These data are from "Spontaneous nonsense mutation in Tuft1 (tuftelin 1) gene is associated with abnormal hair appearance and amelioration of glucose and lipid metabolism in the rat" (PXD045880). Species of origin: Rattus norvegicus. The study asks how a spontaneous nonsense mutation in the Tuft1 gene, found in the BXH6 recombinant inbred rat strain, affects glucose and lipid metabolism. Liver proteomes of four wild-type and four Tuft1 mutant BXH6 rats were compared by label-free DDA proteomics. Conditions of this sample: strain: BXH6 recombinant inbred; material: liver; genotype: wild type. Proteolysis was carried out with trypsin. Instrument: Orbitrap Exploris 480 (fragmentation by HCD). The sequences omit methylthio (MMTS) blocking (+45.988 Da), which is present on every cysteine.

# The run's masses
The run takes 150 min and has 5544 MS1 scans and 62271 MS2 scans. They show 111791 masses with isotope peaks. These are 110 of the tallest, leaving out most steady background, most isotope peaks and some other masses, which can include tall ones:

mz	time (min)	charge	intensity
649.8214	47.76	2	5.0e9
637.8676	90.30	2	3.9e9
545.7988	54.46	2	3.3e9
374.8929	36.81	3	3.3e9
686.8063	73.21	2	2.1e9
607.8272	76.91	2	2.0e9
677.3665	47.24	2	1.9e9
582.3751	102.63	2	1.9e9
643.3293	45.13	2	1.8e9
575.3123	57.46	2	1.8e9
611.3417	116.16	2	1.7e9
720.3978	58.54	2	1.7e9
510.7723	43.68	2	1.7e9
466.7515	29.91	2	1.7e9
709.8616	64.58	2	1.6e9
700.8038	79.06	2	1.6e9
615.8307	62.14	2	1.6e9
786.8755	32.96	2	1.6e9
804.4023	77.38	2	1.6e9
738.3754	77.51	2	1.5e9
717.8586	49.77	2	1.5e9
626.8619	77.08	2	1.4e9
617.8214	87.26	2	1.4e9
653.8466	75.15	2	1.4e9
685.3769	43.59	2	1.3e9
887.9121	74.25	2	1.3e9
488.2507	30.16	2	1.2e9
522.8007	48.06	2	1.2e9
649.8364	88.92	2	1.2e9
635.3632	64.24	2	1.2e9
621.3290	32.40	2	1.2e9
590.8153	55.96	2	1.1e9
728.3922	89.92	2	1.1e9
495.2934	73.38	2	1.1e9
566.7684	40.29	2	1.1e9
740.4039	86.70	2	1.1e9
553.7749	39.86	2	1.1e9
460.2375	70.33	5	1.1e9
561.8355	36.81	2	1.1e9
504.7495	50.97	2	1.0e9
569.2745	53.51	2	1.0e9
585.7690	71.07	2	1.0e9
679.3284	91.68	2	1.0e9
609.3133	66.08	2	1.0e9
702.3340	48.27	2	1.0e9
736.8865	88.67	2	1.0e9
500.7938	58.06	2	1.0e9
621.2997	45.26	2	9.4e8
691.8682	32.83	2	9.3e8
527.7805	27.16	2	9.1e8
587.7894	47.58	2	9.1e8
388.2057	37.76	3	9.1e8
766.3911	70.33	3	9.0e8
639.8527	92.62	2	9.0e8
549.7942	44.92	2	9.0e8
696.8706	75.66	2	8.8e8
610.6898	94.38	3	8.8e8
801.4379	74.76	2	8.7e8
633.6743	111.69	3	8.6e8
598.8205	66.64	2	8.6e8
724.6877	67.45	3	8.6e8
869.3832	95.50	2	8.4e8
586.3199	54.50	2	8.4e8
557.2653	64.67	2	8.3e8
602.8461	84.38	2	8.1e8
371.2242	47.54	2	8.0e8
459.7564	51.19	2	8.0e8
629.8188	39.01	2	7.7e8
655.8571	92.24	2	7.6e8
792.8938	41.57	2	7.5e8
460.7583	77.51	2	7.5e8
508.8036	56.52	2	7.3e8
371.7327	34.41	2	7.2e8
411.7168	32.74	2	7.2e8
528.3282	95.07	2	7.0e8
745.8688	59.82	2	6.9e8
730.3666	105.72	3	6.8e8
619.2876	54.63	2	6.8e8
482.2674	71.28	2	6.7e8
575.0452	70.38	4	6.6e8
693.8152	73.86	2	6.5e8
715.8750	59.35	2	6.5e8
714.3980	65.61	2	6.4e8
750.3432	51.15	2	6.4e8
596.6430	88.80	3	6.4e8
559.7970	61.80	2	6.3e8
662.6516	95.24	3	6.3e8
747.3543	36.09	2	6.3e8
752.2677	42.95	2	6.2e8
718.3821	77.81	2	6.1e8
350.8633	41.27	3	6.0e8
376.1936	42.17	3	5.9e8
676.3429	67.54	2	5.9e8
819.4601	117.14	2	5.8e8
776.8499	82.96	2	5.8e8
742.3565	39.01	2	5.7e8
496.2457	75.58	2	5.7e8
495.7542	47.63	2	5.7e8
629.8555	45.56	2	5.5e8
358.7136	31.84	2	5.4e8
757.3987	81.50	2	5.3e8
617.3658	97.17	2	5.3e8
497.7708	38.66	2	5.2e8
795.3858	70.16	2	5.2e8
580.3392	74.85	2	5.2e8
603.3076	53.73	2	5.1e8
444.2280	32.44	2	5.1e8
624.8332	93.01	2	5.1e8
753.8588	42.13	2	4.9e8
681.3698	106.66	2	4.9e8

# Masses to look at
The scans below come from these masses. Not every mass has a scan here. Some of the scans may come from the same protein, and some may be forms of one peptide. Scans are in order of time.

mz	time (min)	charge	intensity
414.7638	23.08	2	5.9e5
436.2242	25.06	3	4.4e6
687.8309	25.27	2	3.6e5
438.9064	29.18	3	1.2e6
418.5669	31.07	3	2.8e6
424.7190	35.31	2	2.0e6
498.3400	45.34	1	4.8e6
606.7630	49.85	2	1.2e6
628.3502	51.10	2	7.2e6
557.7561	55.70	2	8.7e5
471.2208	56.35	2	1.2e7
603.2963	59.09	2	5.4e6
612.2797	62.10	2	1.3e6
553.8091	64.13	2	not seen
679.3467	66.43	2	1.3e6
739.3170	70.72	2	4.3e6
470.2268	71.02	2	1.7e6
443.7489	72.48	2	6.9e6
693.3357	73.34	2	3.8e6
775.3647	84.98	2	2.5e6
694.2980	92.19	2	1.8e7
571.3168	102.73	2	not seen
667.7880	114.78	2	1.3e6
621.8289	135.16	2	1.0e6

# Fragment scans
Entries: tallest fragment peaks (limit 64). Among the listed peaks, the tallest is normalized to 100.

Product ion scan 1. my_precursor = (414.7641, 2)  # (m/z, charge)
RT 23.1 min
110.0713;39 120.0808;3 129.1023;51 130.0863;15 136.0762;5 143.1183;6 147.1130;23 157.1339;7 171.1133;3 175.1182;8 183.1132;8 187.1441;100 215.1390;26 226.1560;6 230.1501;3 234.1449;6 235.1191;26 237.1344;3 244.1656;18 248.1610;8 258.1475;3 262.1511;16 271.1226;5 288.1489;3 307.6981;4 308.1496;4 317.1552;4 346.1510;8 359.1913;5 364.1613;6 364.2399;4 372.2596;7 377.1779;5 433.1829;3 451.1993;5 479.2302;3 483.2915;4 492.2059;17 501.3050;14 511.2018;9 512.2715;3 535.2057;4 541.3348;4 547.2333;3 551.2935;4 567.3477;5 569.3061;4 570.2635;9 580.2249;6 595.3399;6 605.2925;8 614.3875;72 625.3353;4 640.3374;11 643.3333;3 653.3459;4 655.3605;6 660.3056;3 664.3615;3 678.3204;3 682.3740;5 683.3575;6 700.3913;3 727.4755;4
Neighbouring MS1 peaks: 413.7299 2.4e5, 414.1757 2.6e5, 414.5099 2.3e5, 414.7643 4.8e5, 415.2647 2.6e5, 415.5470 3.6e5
What each peak is:
129.1023: y1-H2O
130.0863: y1-NH3
147.1130: y1
187.1441: a2
215.1390: b2
226.1560: y2-H2O
230.1501: int. EK-CO
244.1656: y2
258.1475: int. EK
307.6981: y5++
364.2399: y6++
372.2596: y3
483.2915: y4-H2O
501.3050: y4
567.3477: b5-H2O
614.3875: y5
727.4755: y6
Suggested sequence: TLLEKPK
Certainty: fairly confident
Competing matches: none in contention
Protein: Caspase-7 (Casp7, A6JI19)

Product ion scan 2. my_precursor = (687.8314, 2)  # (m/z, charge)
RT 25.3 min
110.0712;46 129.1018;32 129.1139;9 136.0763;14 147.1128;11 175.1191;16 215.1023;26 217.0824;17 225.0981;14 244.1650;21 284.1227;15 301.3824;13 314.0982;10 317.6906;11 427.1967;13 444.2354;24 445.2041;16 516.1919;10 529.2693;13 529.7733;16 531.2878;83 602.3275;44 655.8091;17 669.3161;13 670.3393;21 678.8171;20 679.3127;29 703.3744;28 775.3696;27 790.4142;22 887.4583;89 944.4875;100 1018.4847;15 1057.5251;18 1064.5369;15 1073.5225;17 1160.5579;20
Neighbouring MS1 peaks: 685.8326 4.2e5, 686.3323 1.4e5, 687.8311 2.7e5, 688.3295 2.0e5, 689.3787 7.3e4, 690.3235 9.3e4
What each peak is:
129.1139: imm R
175.1191: y1
215.1023: b2
217.0824: int. SE
284.1227: b3-H2O
444.2354: y9++
531.2878: y5
602.3275: y6
678.8171: parent-H2O++
679.3127: parent-NH3++
703.3744: y7
790.4142: y8
887.4583: y9
944.4875: y10
1073.5225: y11
1160.5579: y12
Suggested sequence: VDSEGPSTAPSATR
Certainty: confident
Competing matches: none in contention
Protein: Multiple myeloma tumor-associated protein 2 homolog (Mmtag2, Q5M9I6)

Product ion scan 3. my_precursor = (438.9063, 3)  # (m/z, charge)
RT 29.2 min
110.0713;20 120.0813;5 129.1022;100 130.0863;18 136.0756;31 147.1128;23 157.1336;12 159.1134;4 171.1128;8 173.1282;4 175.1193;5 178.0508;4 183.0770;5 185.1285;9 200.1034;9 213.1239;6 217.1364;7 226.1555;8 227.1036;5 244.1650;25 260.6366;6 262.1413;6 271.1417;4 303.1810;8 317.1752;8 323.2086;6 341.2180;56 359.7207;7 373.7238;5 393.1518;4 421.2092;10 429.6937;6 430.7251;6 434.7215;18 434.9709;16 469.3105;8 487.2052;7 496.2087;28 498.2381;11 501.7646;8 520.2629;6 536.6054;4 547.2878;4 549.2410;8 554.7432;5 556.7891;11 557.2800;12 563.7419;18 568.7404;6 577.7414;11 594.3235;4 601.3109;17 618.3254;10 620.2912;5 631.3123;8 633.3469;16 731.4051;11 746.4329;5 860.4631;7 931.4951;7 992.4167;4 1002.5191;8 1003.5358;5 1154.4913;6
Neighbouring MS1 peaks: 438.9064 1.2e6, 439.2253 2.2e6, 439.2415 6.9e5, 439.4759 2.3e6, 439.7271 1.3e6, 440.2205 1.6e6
What each peak is:
129.1022: y1-H2O
130.0863: y1-NH3
147.1128: y1
157.1336: a2
185.1285: b2
271.1417: int. AQA
430.7251: y7++
501.7646: y9++
547.2878: y4
556.7891: y10-H2O++
557.2800: y10-NH3++
601.3109: y11++
618.3254: y5
731.4051: y6
860.4631: y7
931.4951: y8
1002.5191: y9
Suggested sequence: IAQAAELADREK
Certainty: confident
Competing matches: none in contention
Protein: Microtubule-actin cross-linking factor 1 (Macf1, D3ZHV2)

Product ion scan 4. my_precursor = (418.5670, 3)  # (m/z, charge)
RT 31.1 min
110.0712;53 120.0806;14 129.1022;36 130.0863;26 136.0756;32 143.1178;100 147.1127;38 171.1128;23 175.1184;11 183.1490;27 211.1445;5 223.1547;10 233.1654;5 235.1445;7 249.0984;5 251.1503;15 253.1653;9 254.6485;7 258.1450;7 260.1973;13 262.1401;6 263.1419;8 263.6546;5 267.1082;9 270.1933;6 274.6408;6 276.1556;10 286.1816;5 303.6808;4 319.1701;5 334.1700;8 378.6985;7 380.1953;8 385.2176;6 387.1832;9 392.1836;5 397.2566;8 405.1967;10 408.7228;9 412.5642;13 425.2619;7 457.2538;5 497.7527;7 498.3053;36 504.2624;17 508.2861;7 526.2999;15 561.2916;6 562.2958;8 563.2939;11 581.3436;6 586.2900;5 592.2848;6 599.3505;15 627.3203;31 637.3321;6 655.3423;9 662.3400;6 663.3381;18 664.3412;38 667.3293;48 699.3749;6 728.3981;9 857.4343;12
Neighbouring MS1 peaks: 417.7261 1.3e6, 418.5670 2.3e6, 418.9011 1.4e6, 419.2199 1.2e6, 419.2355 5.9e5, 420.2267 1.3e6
What each peak is:
110.0712: imm H
129.1022: y1-H2O
130.0863: y1-NH3
147.1127: y1
253.1653: b2-NH3
254.6485: y4-H2O++
260.1973: y2
263.6546: y4++
270.1933: b2
319.1701: y5-H2O++
378.6985: y6++
380.1953: int. EHL
385.2176: int. RLD
397.2566: y3
412.5642: parent-H2O+++
497.7527: b8++
498.3053: b4
508.2861: y4-H2O
526.2999: y4
562.2958: y9-NH3++
581.3436: b5-H2O
599.3505: b5
637.3321: y5-H2O
655.3423: y5
728.3981: b6
857.4343: b7
Suggested sequence: IRLDTEEHLK
Certainty: confident
Competing matches: none in contention
Protein: Polyribonucleotide nucleotidyltransferase 1, mitochondrial (Pnpt1, G3V6G7)

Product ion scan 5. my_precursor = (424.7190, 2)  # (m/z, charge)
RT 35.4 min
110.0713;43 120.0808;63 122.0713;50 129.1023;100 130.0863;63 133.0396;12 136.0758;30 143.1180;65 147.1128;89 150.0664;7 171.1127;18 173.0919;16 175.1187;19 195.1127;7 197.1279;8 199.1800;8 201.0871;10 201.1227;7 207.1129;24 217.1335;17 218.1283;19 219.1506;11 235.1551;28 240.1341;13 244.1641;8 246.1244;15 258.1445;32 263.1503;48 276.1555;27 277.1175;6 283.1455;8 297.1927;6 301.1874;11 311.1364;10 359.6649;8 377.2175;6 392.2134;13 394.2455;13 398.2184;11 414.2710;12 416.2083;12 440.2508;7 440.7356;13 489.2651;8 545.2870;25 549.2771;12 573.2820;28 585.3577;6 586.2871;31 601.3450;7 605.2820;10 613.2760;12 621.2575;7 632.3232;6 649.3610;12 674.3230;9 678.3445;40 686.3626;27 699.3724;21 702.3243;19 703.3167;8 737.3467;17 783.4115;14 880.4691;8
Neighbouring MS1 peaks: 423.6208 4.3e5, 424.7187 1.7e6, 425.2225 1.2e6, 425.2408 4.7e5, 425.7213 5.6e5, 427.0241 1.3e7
What each peak is: nothing assigned
Suggested sequence: no peptide assigned

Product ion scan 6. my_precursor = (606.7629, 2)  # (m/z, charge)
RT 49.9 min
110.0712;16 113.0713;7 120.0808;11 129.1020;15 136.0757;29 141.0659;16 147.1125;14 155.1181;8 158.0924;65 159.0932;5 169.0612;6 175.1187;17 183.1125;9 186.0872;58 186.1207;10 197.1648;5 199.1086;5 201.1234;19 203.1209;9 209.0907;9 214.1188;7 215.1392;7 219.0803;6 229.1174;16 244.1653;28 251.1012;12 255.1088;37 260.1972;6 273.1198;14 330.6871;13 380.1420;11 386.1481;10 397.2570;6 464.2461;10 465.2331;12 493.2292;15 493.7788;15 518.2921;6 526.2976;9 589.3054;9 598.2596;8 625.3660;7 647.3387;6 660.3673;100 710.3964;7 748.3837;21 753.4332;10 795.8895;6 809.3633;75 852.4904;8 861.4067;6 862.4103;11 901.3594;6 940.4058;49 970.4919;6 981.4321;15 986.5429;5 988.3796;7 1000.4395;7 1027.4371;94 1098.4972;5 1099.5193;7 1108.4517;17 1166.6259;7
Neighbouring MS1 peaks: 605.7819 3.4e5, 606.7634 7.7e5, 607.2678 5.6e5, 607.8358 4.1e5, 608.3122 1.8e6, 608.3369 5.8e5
What each peak is:
158.0924: a2
169.0612: b2-NH3
175.1187: y1
186.0872: b2
219.0803: int. SM
255.1088: b3-H2O
273.1198: b3
330.6871: y6++
386.1481: b4-H2O
464.2461: y4
660.3673: y6
809.3633: y7
940.4058: y8
1027.4371: y9
Suggested sequence: NASMCPVSTTR
Certainty: confident
Competing matches: none in contention
Protein: Caspase-7 (Casp7, A6JI19)

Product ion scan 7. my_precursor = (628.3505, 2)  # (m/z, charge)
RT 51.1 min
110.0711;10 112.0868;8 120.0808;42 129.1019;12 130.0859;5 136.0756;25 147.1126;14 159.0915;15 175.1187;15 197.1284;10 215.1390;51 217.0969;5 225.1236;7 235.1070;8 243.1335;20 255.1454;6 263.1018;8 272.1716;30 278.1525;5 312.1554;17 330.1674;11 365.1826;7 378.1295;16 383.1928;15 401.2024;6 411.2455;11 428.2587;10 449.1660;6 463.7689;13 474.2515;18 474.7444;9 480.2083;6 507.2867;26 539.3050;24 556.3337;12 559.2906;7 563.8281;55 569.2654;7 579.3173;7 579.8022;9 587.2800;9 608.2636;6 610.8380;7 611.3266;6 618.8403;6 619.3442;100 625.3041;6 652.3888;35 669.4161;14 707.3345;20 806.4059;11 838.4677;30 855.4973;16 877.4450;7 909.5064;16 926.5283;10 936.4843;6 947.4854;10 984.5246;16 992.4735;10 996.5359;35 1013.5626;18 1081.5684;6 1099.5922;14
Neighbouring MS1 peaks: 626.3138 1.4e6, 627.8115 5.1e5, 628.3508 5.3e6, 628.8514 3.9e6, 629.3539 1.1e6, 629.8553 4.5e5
What each peak is:
112.0868: imm R-NH3
159.0915: imm W
175.1187: y1
215.1390: a2
225.1236: b2-H2O
243.1335: b2
255.1454: y2-NH3
272.1716: y2
312.1554: b3-H2O
330.1674: b3
383.1928: b4-H2O
401.2024: b4
411.2455: y3-NH3
463.7689: y7++
507.2867: y8++
539.3050: y4-NH3
556.3337: y4
559.2906: a5
563.8281: y9++
569.2654: b5-H2O
587.2800: b5
619.3442: parent-H2O++
652.3888: y5-NH3
669.4161: y5
838.4677: y6-NH3
855.4973: y6
909.5064: y7-NH3
926.5283: y7
984.5246: b8
996.5359: y8-NH3
1013.5626: y8
1081.5684: b9
Suggested sequence: ELSAWIQRPR
Certainty: confident
Competing matches: none in contention
Protein: Hydroxyproline dehydrogenase (Prodh2, Q2V057)

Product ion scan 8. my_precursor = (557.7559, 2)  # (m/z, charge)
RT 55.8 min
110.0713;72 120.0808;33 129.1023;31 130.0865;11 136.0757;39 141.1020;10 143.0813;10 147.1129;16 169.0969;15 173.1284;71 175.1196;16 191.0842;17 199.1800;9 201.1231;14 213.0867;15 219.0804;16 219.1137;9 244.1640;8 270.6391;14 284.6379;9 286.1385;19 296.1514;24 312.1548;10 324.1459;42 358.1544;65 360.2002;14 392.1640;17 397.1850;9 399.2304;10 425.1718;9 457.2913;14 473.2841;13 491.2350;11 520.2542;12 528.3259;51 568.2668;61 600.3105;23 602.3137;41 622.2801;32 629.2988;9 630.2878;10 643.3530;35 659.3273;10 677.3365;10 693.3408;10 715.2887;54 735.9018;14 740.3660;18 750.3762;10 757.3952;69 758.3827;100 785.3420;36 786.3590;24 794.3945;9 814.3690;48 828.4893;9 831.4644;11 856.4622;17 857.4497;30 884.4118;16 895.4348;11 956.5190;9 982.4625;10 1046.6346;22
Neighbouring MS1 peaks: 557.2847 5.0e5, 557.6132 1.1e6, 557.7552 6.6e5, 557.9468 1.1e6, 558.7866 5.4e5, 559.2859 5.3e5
What each peak is:
136.0757: imm Y
175.1196: y1
213.0867: b2-H2O
312.1548: b3-H2O
360.2002: y3
473.2841: y4
622.2801: y5
785.3420: y6
884.4118: y7
Suggested sequence: ETVYCIGQR
Certainty: fairly confident
Competing matches: none in contention
Protein: Cytoplasmic protein (Nck1, A0A9K3Y859)

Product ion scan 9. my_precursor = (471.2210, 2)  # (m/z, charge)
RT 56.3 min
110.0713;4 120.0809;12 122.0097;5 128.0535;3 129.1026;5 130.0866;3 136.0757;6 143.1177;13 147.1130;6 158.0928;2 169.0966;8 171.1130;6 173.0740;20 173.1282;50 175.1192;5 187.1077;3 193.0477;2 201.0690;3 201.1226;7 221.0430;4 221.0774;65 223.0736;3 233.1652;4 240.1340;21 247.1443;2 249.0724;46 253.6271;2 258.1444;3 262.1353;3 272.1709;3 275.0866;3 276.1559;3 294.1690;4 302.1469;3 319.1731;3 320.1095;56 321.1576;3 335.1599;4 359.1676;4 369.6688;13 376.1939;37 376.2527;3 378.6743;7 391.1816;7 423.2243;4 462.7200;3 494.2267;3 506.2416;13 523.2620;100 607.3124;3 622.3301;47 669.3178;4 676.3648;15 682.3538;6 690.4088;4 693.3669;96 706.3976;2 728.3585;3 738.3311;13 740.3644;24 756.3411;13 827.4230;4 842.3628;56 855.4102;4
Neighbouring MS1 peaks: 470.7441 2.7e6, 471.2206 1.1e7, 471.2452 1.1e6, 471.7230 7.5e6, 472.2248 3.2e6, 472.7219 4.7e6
What each peak is:
120.0809: imm F
143.1177: int. AV-CO
158.0928: y1-NH3
171.1130: int. AV
175.1192: y1
193.0477: int. CA-CO
221.0430: int. CA
221.0774: a2
247.1443: int. VF
249.0724: b2
262.1353: y5++
302.1469: y3-NH3
319.1731: y3
320.1095: b3
359.1676: y4-NH3
376.1939: y4
523.2620: y5
622.3301: y6
693.3669: y7
842.3628: y8
Suggested sequence: VCAVFGGSR
Certainty: confident
Competing matches: none in contention
Protein: 3-oxoacyl-[acyl-carrier-protein] reductase (Cbr4, Q7TS56)

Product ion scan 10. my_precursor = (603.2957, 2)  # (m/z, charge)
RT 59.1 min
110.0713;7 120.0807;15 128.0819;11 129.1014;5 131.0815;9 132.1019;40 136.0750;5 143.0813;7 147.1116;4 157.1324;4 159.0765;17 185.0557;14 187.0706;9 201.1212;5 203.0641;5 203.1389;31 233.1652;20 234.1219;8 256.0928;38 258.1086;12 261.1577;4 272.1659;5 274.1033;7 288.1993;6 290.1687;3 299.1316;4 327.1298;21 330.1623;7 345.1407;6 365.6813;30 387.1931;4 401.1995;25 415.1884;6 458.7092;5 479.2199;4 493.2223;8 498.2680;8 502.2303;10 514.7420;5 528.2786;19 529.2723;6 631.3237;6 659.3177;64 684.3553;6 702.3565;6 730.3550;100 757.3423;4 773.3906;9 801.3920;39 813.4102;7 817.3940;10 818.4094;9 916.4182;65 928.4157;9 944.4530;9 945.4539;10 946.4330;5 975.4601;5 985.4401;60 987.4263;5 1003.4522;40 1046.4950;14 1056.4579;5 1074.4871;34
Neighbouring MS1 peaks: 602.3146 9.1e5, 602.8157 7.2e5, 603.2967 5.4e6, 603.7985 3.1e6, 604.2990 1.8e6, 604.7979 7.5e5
What each peak is:
131.0815: int. SA-CO
132.1019: y1
143.0813: int. AA
159.0765: int. SA
185.0557: int. DS-H2O
187.0706: int. AD
203.0641: int. DS
203.1389: y2
256.0928: int. ADS-H2O
258.1086: int. AAD
274.1033: int. ADS
290.1687: y3
330.1623: b5++
345.1407: int. AADS
365.6813: b6++
401.1995: b7++
458.7092: b8++
493.2223: b9-H2O++
502.2303: b9++
528.2786: b4
631.3237: a5
659.3177: b5
702.3565: a6
730.3550: b6
773.3906: y8-H2O
801.3920: b7
916.4182: b8
975.4601: a9
985.4401: b9-H2O
1003.4522: b9
1046.4950: a10
1074.4871: b10
Suggested sequence: REELMAADSAL
Certainty: confident
Competing matches: none in contention
Protein: Sulfate anion transporter 1 (Slc26a1, P45380)

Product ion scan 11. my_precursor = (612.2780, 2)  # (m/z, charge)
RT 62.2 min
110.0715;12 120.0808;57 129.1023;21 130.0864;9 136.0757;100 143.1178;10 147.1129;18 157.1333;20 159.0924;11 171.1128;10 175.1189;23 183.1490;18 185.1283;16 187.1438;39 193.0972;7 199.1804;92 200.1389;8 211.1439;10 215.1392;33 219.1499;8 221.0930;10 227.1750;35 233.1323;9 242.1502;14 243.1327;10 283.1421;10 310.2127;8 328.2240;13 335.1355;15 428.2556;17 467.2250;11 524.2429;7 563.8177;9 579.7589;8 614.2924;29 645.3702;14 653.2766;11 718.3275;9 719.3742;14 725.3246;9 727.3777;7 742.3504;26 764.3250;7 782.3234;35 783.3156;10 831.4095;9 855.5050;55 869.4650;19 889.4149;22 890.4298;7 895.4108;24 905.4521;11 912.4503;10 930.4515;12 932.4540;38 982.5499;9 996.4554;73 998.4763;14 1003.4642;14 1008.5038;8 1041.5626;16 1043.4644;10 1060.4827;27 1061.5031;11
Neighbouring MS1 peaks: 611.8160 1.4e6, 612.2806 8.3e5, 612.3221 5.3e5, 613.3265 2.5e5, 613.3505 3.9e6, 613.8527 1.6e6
What each peak is:
120.0808: imm F
136.0757: imm Y
175.1189: y1
193.0972: a2
221.0930: b2
335.1355: b3
467.2250: y3
614.2924: y4
725.3246: y5-NH3
742.3504: y5
889.4149: y6
1003.4642: y7
1043.4644: y8-NH3
1060.4827: y8
Suggested sequence: YGNFQFYER
Certainty: confident
Competing matches: none in contention
Protein: Interferon-induced protein with tetratricopeptide repeats 2 (Ifit2, F7EKC1)
Likely co-fragmented peptide: LITLEEEM[Oxidation]TK (2+), giving y1 147.1129, b2 227.1750, b3 328.2240, y5 653.2766, y6 782.3234, y7 895.4108, y8 996.4554

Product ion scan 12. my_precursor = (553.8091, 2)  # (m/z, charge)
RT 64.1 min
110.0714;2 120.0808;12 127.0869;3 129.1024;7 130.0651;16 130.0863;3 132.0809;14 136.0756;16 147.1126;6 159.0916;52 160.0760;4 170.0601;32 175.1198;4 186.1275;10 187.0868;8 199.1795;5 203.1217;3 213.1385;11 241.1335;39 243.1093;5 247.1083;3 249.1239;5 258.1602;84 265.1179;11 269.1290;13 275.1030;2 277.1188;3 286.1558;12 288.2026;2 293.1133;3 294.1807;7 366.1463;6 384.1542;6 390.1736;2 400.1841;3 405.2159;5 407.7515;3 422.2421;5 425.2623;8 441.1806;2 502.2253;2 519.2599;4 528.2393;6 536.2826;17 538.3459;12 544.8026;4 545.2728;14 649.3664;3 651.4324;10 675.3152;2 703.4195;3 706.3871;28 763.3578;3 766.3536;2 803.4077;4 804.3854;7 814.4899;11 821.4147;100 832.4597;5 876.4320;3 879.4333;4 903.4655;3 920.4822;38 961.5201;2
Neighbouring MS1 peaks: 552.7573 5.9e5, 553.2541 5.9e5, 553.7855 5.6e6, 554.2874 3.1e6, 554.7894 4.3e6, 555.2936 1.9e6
What each peak is:
110.0714: imm H
136.0756: imm Y
175.1198: y1
265.1179: a2
275.1030: b2-H2O
288.2026: y2
293.1133: b2
407.7515: y6++
425.2623: y3
538.3459: y4
544.8026: parent-H2O++
651.4324: y5
814.4899: y6
Suggested sequence: EYYLLHLR
Certainty: fairly confident
Competing matches: none in contention
Protein: Immunoglobulin-binding protein 1 (Igbp1, O08836)
Likely co-fragmented peptide: WVDGINQFK (2+), giving y1 147.1126, b2 286.1558, y2 294.1807, y3 422.2421, y4 536.2826, y5 649.3664, y6 706.3871, y7 821.4147, y8 920.4822

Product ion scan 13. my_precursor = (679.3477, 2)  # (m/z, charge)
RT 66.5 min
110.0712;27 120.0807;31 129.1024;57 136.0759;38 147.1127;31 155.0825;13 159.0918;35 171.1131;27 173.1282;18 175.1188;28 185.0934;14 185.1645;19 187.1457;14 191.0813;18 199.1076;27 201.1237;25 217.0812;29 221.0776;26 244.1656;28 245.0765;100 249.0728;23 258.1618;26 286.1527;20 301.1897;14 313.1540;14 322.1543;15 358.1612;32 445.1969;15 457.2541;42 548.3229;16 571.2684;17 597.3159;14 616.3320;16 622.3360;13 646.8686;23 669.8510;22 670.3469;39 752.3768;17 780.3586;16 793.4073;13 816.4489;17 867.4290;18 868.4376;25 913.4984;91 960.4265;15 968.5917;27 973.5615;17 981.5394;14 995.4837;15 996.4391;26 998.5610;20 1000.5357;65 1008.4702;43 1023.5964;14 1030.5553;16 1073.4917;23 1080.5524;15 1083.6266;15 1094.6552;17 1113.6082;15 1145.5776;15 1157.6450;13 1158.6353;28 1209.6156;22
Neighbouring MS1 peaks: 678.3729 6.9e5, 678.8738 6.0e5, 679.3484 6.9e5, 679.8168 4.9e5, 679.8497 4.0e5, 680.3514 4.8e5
What each peak is:
129.1024: y1-H2O
147.1127: y1
217.0812: a2
244.1656: y2
245.0765: b2
358.1612: b3
445.1969: b4
457.2541: y9++
571.2684: int. PSLSAD
616.3320: y6
670.3469: parent-H2O++
816.4489: y8
913.4984: y9
1000.5357: y10
1113.6082: y11
Suggested sequence: DEISPSLSADVPK
Certainty: confident
Competing matches: none in contention
Protein: Ethanolamine kinase 2 (Etnk2, D3ZRW8)

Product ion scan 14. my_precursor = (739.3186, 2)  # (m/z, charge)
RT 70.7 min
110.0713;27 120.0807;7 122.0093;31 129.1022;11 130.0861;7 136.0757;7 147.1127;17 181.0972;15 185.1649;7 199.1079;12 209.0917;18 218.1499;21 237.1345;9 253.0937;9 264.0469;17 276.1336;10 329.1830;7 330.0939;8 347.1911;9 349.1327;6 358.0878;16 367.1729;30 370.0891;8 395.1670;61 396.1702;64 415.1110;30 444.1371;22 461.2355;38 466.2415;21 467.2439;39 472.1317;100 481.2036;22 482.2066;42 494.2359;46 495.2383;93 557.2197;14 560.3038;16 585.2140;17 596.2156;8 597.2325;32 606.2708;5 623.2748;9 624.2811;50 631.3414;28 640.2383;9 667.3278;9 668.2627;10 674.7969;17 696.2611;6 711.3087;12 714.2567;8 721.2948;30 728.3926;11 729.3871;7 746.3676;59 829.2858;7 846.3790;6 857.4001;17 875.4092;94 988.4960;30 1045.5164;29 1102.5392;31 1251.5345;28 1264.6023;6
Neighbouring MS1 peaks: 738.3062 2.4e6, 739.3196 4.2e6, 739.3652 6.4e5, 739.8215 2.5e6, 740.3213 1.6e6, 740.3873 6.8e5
What each peak is:
129.1022: y1-H2O
130.0861: y1-NH3
147.1127: y1
199.1079: a2
209.0917: b2-H2O
218.1499: y2
264.0469: int. CGG
329.1830: y3-H2O
347.1911: y3
358.0878: b3-H2O
415.1110: b4-H2O
461.2355: y4
472.1317: b5-H2O
560.3038: y5
585.2140: b6-H2O
631.3414: y6
674.7969: y13++
714.2567: b7-H2O
746.3676: y7
829.2858: b8-H2O
857.4001: y8-H2O
875.4092: y8
988.4960: y9
1045.5164: y10
1102.5392: y11
1251.5345: y12
Suggested sequence: EPCGGLEDAVNEAK
Certainty: confident
Competing matches: none in contention
Protein: Collagen alpha-1(VI) chain (Col6a1, D3ZUL3)

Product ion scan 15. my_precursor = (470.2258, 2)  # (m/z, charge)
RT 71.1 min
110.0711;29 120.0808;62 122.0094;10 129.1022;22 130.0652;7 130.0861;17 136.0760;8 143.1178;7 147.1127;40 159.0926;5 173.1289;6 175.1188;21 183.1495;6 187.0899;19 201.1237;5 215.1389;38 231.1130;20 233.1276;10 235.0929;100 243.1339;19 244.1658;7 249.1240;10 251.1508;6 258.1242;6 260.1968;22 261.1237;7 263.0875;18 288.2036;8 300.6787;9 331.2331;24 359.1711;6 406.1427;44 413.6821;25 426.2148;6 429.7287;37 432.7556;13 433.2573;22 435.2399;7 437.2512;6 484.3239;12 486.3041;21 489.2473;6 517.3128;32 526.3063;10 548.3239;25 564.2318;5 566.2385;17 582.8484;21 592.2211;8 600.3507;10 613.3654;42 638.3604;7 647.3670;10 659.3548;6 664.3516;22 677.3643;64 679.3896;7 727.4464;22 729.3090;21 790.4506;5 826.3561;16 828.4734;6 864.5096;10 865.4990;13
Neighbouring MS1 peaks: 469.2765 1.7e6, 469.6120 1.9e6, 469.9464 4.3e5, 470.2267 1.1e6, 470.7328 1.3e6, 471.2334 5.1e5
What each peak is:
122.0094: a1
175.1188: y1
235.0929: a2
263.0875: b2
288.2036: y2
435.2399: y3
484.3239: y4-CH4SO
548.3239: y4
613.3654: y5-CH4SO
659.3548: y5-H2O
677.3643: y5
790.4506: y6
Suggested sequence: CLELM[Oxidation]LR
Certainty: confident
Competing matches: none in contention
Protein: Hydroxyproline dehydrogenase (Prodh2, Q2V057)

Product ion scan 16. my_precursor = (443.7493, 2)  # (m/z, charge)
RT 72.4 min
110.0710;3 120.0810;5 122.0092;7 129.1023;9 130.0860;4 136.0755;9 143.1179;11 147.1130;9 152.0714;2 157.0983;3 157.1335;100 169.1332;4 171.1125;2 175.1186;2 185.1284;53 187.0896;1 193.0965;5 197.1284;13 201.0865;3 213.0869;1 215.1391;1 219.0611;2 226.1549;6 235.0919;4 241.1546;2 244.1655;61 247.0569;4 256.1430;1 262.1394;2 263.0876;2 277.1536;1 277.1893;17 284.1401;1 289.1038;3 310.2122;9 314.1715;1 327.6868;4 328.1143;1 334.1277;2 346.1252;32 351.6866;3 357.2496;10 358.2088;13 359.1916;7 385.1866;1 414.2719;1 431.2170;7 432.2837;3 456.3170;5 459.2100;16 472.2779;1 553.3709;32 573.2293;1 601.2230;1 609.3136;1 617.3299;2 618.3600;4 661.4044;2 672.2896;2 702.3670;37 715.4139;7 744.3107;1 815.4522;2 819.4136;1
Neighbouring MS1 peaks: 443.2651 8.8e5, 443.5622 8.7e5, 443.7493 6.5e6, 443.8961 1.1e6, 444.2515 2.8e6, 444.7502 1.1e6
What each peak is:
129.1023: y1-H2O
130.0860: y1-NH3
147.1130: y1
157.1335: a2
169.1332: int. PV-CO
185.1284: b2
197.1284: int. PV
219.0611: int. CP-CO
226.1549: y2-H2O
235.0919: int. LC-CO
244.1655: y2
247.0569: int. CP
263.0876: int. LC
277.1893: y5++
310.2122: int. PVI
334.1277: b3
346.1252: int. CPV
351.6866: y6++
357.2496: y3
456.3170: y4
459.2100: int. LCPV
553.3709: y5
702.3670: y6
815.4522: y7
Suggested sequence: ALCPVIPK
Certainty: confident
Competing matches: none in contention
Protein: Polyribonucleotide nucleotidyltransferase 1, mitochondrial (Pnpt1, G3V6G7)

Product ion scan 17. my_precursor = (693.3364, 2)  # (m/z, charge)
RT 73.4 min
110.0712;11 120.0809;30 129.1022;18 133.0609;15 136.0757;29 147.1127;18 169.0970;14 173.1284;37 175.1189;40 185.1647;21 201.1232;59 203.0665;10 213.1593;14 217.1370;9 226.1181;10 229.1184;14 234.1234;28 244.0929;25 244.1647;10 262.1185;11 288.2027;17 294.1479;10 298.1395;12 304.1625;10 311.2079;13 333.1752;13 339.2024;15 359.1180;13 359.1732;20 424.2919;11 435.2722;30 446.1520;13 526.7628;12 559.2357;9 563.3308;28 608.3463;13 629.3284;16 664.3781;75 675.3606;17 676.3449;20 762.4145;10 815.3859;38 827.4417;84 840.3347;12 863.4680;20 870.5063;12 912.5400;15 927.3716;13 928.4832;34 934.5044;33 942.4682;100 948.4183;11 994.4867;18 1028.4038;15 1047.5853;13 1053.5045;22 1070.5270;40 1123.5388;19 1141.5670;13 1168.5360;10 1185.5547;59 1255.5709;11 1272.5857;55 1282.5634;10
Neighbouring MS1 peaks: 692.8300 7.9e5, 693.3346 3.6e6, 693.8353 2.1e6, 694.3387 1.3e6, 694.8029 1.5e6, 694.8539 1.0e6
What each peak is:
120.0809: imm F
136.0757: imm Y
173.1284: a2
175.1189: y1
201.1232: b2
203.0665: int. SD
244.0929: int. DQ
288.2027: y2
298.1395: b3-H2O
359.1180: int. DQD
435.2722: y3
446.1520: int. SDQD
526.7628: y8-H2O++
559.2357: b5
563.3308: y4
664.3781: y5
827.4417: y6
942.4682: y7
1053.5045: y8-NH3
1070.5270: y8
1168.5360: y9-NH3
1185.5547: y9
1255.5709: y10-NH3
1272.5857: y10
Suggested sequence: LSDQDYTQFIR
Certainty: confident
Competing matches: none in contention
Protein: Small ribosomal subunit protein uS9m (Mrps9, A6INQ7)

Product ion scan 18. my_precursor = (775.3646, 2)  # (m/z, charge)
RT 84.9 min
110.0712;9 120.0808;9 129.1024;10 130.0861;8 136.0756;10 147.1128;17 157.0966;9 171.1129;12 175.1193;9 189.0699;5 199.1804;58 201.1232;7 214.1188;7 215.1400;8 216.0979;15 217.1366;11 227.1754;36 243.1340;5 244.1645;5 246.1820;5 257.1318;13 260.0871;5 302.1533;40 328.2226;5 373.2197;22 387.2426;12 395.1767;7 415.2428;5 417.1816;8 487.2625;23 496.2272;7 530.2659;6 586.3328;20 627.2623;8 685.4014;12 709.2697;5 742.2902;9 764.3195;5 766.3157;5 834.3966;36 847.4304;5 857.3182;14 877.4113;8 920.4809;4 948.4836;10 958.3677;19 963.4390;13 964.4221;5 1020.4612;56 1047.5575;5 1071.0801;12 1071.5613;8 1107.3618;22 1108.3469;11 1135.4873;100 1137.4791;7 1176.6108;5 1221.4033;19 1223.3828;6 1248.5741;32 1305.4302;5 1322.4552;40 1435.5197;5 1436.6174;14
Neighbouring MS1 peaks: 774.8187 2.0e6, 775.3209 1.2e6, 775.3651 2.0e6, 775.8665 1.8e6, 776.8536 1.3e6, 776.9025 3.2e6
What each peak is:
171.1129: b2
175.1193: y1
189.0699: int. GM
214.1188: int. VN
302.1533: b3
373.2197: y3
417.1816: int. GMID
487.2625: y4
530.2659: b5
586.3328: y5
685.4014: y6
834.3966: y7
963.4390: y8
1020.4612: y9
1135.4873: y10
1248.5741: y11
Suggested sequence: IGMIDGECVVNPTR
Certainty: confident
Competing matches: none in contention
Protein: Polyribonucleotide nucleotidyltransferase 1, mitochondrial (Pnpt1, G3V6G7)

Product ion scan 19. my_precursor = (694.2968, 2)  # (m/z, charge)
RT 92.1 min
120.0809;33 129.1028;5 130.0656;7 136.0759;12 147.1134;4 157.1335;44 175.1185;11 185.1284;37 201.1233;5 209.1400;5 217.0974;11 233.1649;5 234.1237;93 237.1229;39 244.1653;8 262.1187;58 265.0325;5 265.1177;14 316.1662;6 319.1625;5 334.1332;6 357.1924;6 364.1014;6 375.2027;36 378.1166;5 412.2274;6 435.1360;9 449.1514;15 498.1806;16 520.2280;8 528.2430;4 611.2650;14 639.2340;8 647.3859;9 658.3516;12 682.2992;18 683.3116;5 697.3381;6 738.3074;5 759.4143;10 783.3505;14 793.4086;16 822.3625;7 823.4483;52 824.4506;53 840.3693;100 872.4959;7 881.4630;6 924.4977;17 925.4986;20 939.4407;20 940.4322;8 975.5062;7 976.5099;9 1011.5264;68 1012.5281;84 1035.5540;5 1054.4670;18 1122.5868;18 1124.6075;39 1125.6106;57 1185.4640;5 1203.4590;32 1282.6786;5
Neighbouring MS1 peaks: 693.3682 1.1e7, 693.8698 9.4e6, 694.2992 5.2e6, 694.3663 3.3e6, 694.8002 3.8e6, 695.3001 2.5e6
What each peak is:
157.1335: a2
175.1185: y1
185.1284: b2
364.1014: int. CDV
378.1166: int. LCD
449.1514: b4
498.1806: y4
611.2650: y5
682.2992: y6
783.3505: y7
822.3625: y8-H2O
840.3693: y8
939.4407: y9
1054.4670: y10
1185.4640: y11-H2O
1203.4590: y11
Suggested sequence: ALCDVGTAISCSR
Certainty: confident
Competing matches: none in contention
Protein: Vitamin K epoxide reductase complex subunit 1 (Vkorc1, Q6TEK4)
Likely co-fragmented peptide: NFLSTPQFLYR (2+), giving b2 262.1187, b3 375.2027, y6 823.4483, y7 924.4977, y8 1011.5264, y9 1124.6075

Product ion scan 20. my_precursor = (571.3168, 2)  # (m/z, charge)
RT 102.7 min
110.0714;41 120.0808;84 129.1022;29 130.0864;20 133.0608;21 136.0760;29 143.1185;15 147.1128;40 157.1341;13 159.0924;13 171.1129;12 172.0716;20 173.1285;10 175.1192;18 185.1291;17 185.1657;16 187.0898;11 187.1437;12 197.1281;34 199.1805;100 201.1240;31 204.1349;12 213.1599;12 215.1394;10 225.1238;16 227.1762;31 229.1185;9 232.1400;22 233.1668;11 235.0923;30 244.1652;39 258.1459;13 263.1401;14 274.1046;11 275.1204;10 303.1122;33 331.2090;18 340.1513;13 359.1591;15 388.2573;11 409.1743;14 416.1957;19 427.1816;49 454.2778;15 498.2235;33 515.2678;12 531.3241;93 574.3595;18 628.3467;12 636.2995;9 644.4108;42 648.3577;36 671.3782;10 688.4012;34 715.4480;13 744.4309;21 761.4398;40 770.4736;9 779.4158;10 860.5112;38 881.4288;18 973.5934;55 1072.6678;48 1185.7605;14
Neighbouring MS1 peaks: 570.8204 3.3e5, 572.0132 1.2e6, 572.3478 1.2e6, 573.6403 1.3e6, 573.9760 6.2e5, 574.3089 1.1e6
What each peak is:
175.1192: y1
197.1281: a2
225.1238: b2
232.1400: y2
274.1046: int. SDA
331.2090: y3
409.1743: b4-H2O
427.1816: b4
498.2235: b5
531.3241: y5
644.4108: y6
715.4480: y7
Suggested sequence: [Gln->pyro-Glu]-QLSDAISIVGR
Certainty: confident
Competing matches: none in contention
Protein: Exportin-2 (Cse1l, A0ABK0L107)

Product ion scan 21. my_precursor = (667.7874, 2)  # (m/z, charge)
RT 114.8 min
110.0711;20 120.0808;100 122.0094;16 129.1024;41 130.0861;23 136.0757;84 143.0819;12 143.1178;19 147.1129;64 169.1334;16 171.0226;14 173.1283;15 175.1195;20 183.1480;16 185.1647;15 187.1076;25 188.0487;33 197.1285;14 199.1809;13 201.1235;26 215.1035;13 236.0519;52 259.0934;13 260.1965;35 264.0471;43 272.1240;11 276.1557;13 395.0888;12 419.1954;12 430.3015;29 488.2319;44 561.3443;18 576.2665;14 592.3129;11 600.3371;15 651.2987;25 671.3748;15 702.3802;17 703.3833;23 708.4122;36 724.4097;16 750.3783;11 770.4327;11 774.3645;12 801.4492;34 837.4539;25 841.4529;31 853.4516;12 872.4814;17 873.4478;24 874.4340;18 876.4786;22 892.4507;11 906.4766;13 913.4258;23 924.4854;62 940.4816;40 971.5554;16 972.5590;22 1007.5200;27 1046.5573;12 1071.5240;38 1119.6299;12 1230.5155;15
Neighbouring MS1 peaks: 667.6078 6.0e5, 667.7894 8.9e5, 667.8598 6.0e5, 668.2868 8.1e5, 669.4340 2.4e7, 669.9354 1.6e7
What each peak is:
120.0808: imm F
129.1024: y1-H2O
130.0861: y1-NH3
147.1129: y1
236.0519: a2
260.1965: y2
264.0471: b2
430.3015: y4
561.3443: y5
708.4122: y6
837.4539: y7
906.4766: y8-H2O
924.4854: y8
1007.5200: y9-CH4SO
1071.5240: y9
Suggested sequence: NCM[Oxidation]SEFMGLIK
Certainty: fairly confident
Competing matches: NCMSEFM[Oxidation]GLIK (doubtful)
Protein: Homogentisate 1,2-dioxygenase (Hgd, A6IR88)

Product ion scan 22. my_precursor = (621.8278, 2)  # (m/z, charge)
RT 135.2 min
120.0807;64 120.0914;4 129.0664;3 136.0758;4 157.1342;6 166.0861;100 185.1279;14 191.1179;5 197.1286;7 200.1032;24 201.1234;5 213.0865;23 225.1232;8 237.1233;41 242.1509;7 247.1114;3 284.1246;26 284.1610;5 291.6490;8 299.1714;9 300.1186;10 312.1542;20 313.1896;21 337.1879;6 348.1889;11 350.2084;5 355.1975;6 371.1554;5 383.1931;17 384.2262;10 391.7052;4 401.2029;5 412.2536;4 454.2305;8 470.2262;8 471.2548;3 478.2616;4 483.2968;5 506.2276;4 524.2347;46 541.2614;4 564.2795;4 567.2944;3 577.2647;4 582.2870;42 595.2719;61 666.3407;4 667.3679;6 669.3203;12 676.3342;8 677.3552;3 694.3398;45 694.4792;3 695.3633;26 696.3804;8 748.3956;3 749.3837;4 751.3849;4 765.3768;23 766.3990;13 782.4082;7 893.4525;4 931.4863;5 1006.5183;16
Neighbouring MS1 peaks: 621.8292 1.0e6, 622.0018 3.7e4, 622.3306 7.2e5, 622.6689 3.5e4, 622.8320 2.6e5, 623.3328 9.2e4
What each peak is:
157.1342: a2
185.1279: b2
313.1896: b4
412.2536: b5
506.2276: y4-H2O
524.2347: y4
676.3342: y6-H2O
694.3398: y6
Suggested sequence: ALAGVHGLSICR
Certainty: doubtful
Competing matches: none in contention
Protein: EEF1A lysine methyltransferase 3 (Eef1akmt3, M0R8E0), if the peptide is right

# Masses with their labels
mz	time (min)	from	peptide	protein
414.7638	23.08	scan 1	TLLEKPK	Casp7
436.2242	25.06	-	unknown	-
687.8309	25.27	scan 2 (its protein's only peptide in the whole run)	VDSEGPSTAPSATR	Mmtag2 (rests on one peptide)
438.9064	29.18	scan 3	IAQAAELADREK	Macf1
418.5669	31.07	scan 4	IRLDTEEHLK	Pnpt1
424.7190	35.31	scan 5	unknown	-
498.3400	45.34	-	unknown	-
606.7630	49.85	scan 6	NASMCPVSTTR	Casp7
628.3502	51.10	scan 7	ELSAWIQRPR	Prodh2
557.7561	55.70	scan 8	ETVYCIGQR	Nck1
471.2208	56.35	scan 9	VCAVFGGSR	Cbr4
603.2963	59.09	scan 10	REELMAADSAL	Slc26a1
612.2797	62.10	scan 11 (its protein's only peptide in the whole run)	YGNFQFYER	Ifit2 (rests on one peptide)
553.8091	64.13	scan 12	EYYLLHLR	Igbp1
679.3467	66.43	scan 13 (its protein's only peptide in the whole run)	DEISPSLSADVPK	Etnk2 (rests on one peptide)
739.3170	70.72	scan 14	EPCGGLEDAVNEAK	Col6a1
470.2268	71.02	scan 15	CLELM[Oxidation]LR	Prodh2
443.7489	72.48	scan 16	ALCPVIPK	Pnpt1
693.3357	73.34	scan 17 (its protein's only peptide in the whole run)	LSDQDYTQFIR	Mrps9 (rests on one peptide)
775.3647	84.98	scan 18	IGMIDGECVVNPTR	Pnpt1
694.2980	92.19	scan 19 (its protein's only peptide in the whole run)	ALCDVGTAISCSR	Vkorc1 (rests on one peptide)
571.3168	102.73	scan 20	[Gln->pyro-Glu]-QLSDAISIVGR	Cse1l
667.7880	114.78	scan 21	NCM[Oxidation]SEFMGLIK (site uncertain)	Hgd
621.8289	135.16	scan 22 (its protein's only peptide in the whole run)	ALAGVHGLSICR (only a guess)	Eef1akmt3, if the peptide is right (rests on one peptide)

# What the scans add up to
- Scans 1 and 6: 2 peptides of Caspase-7 (Casp7, A6JI19). These scans cover residues 42-52 and 173-179 of its 303 residues.
- Scans 4, 16 and 18: 3 peptides of Polyribonucleotide nucleotidyltransferase 1, mitochondrial (Pnpt1, G3V6G7). These scans cover residues 193-206, 316-325 and 457-464 of its 784 residues.
- Scans 7 and 15: 2 peptides of Hydroxyproline dehydrogenase (Prodh2, Q2V057). These scans cover residues 172-181 and 338-344 of its 456 residues.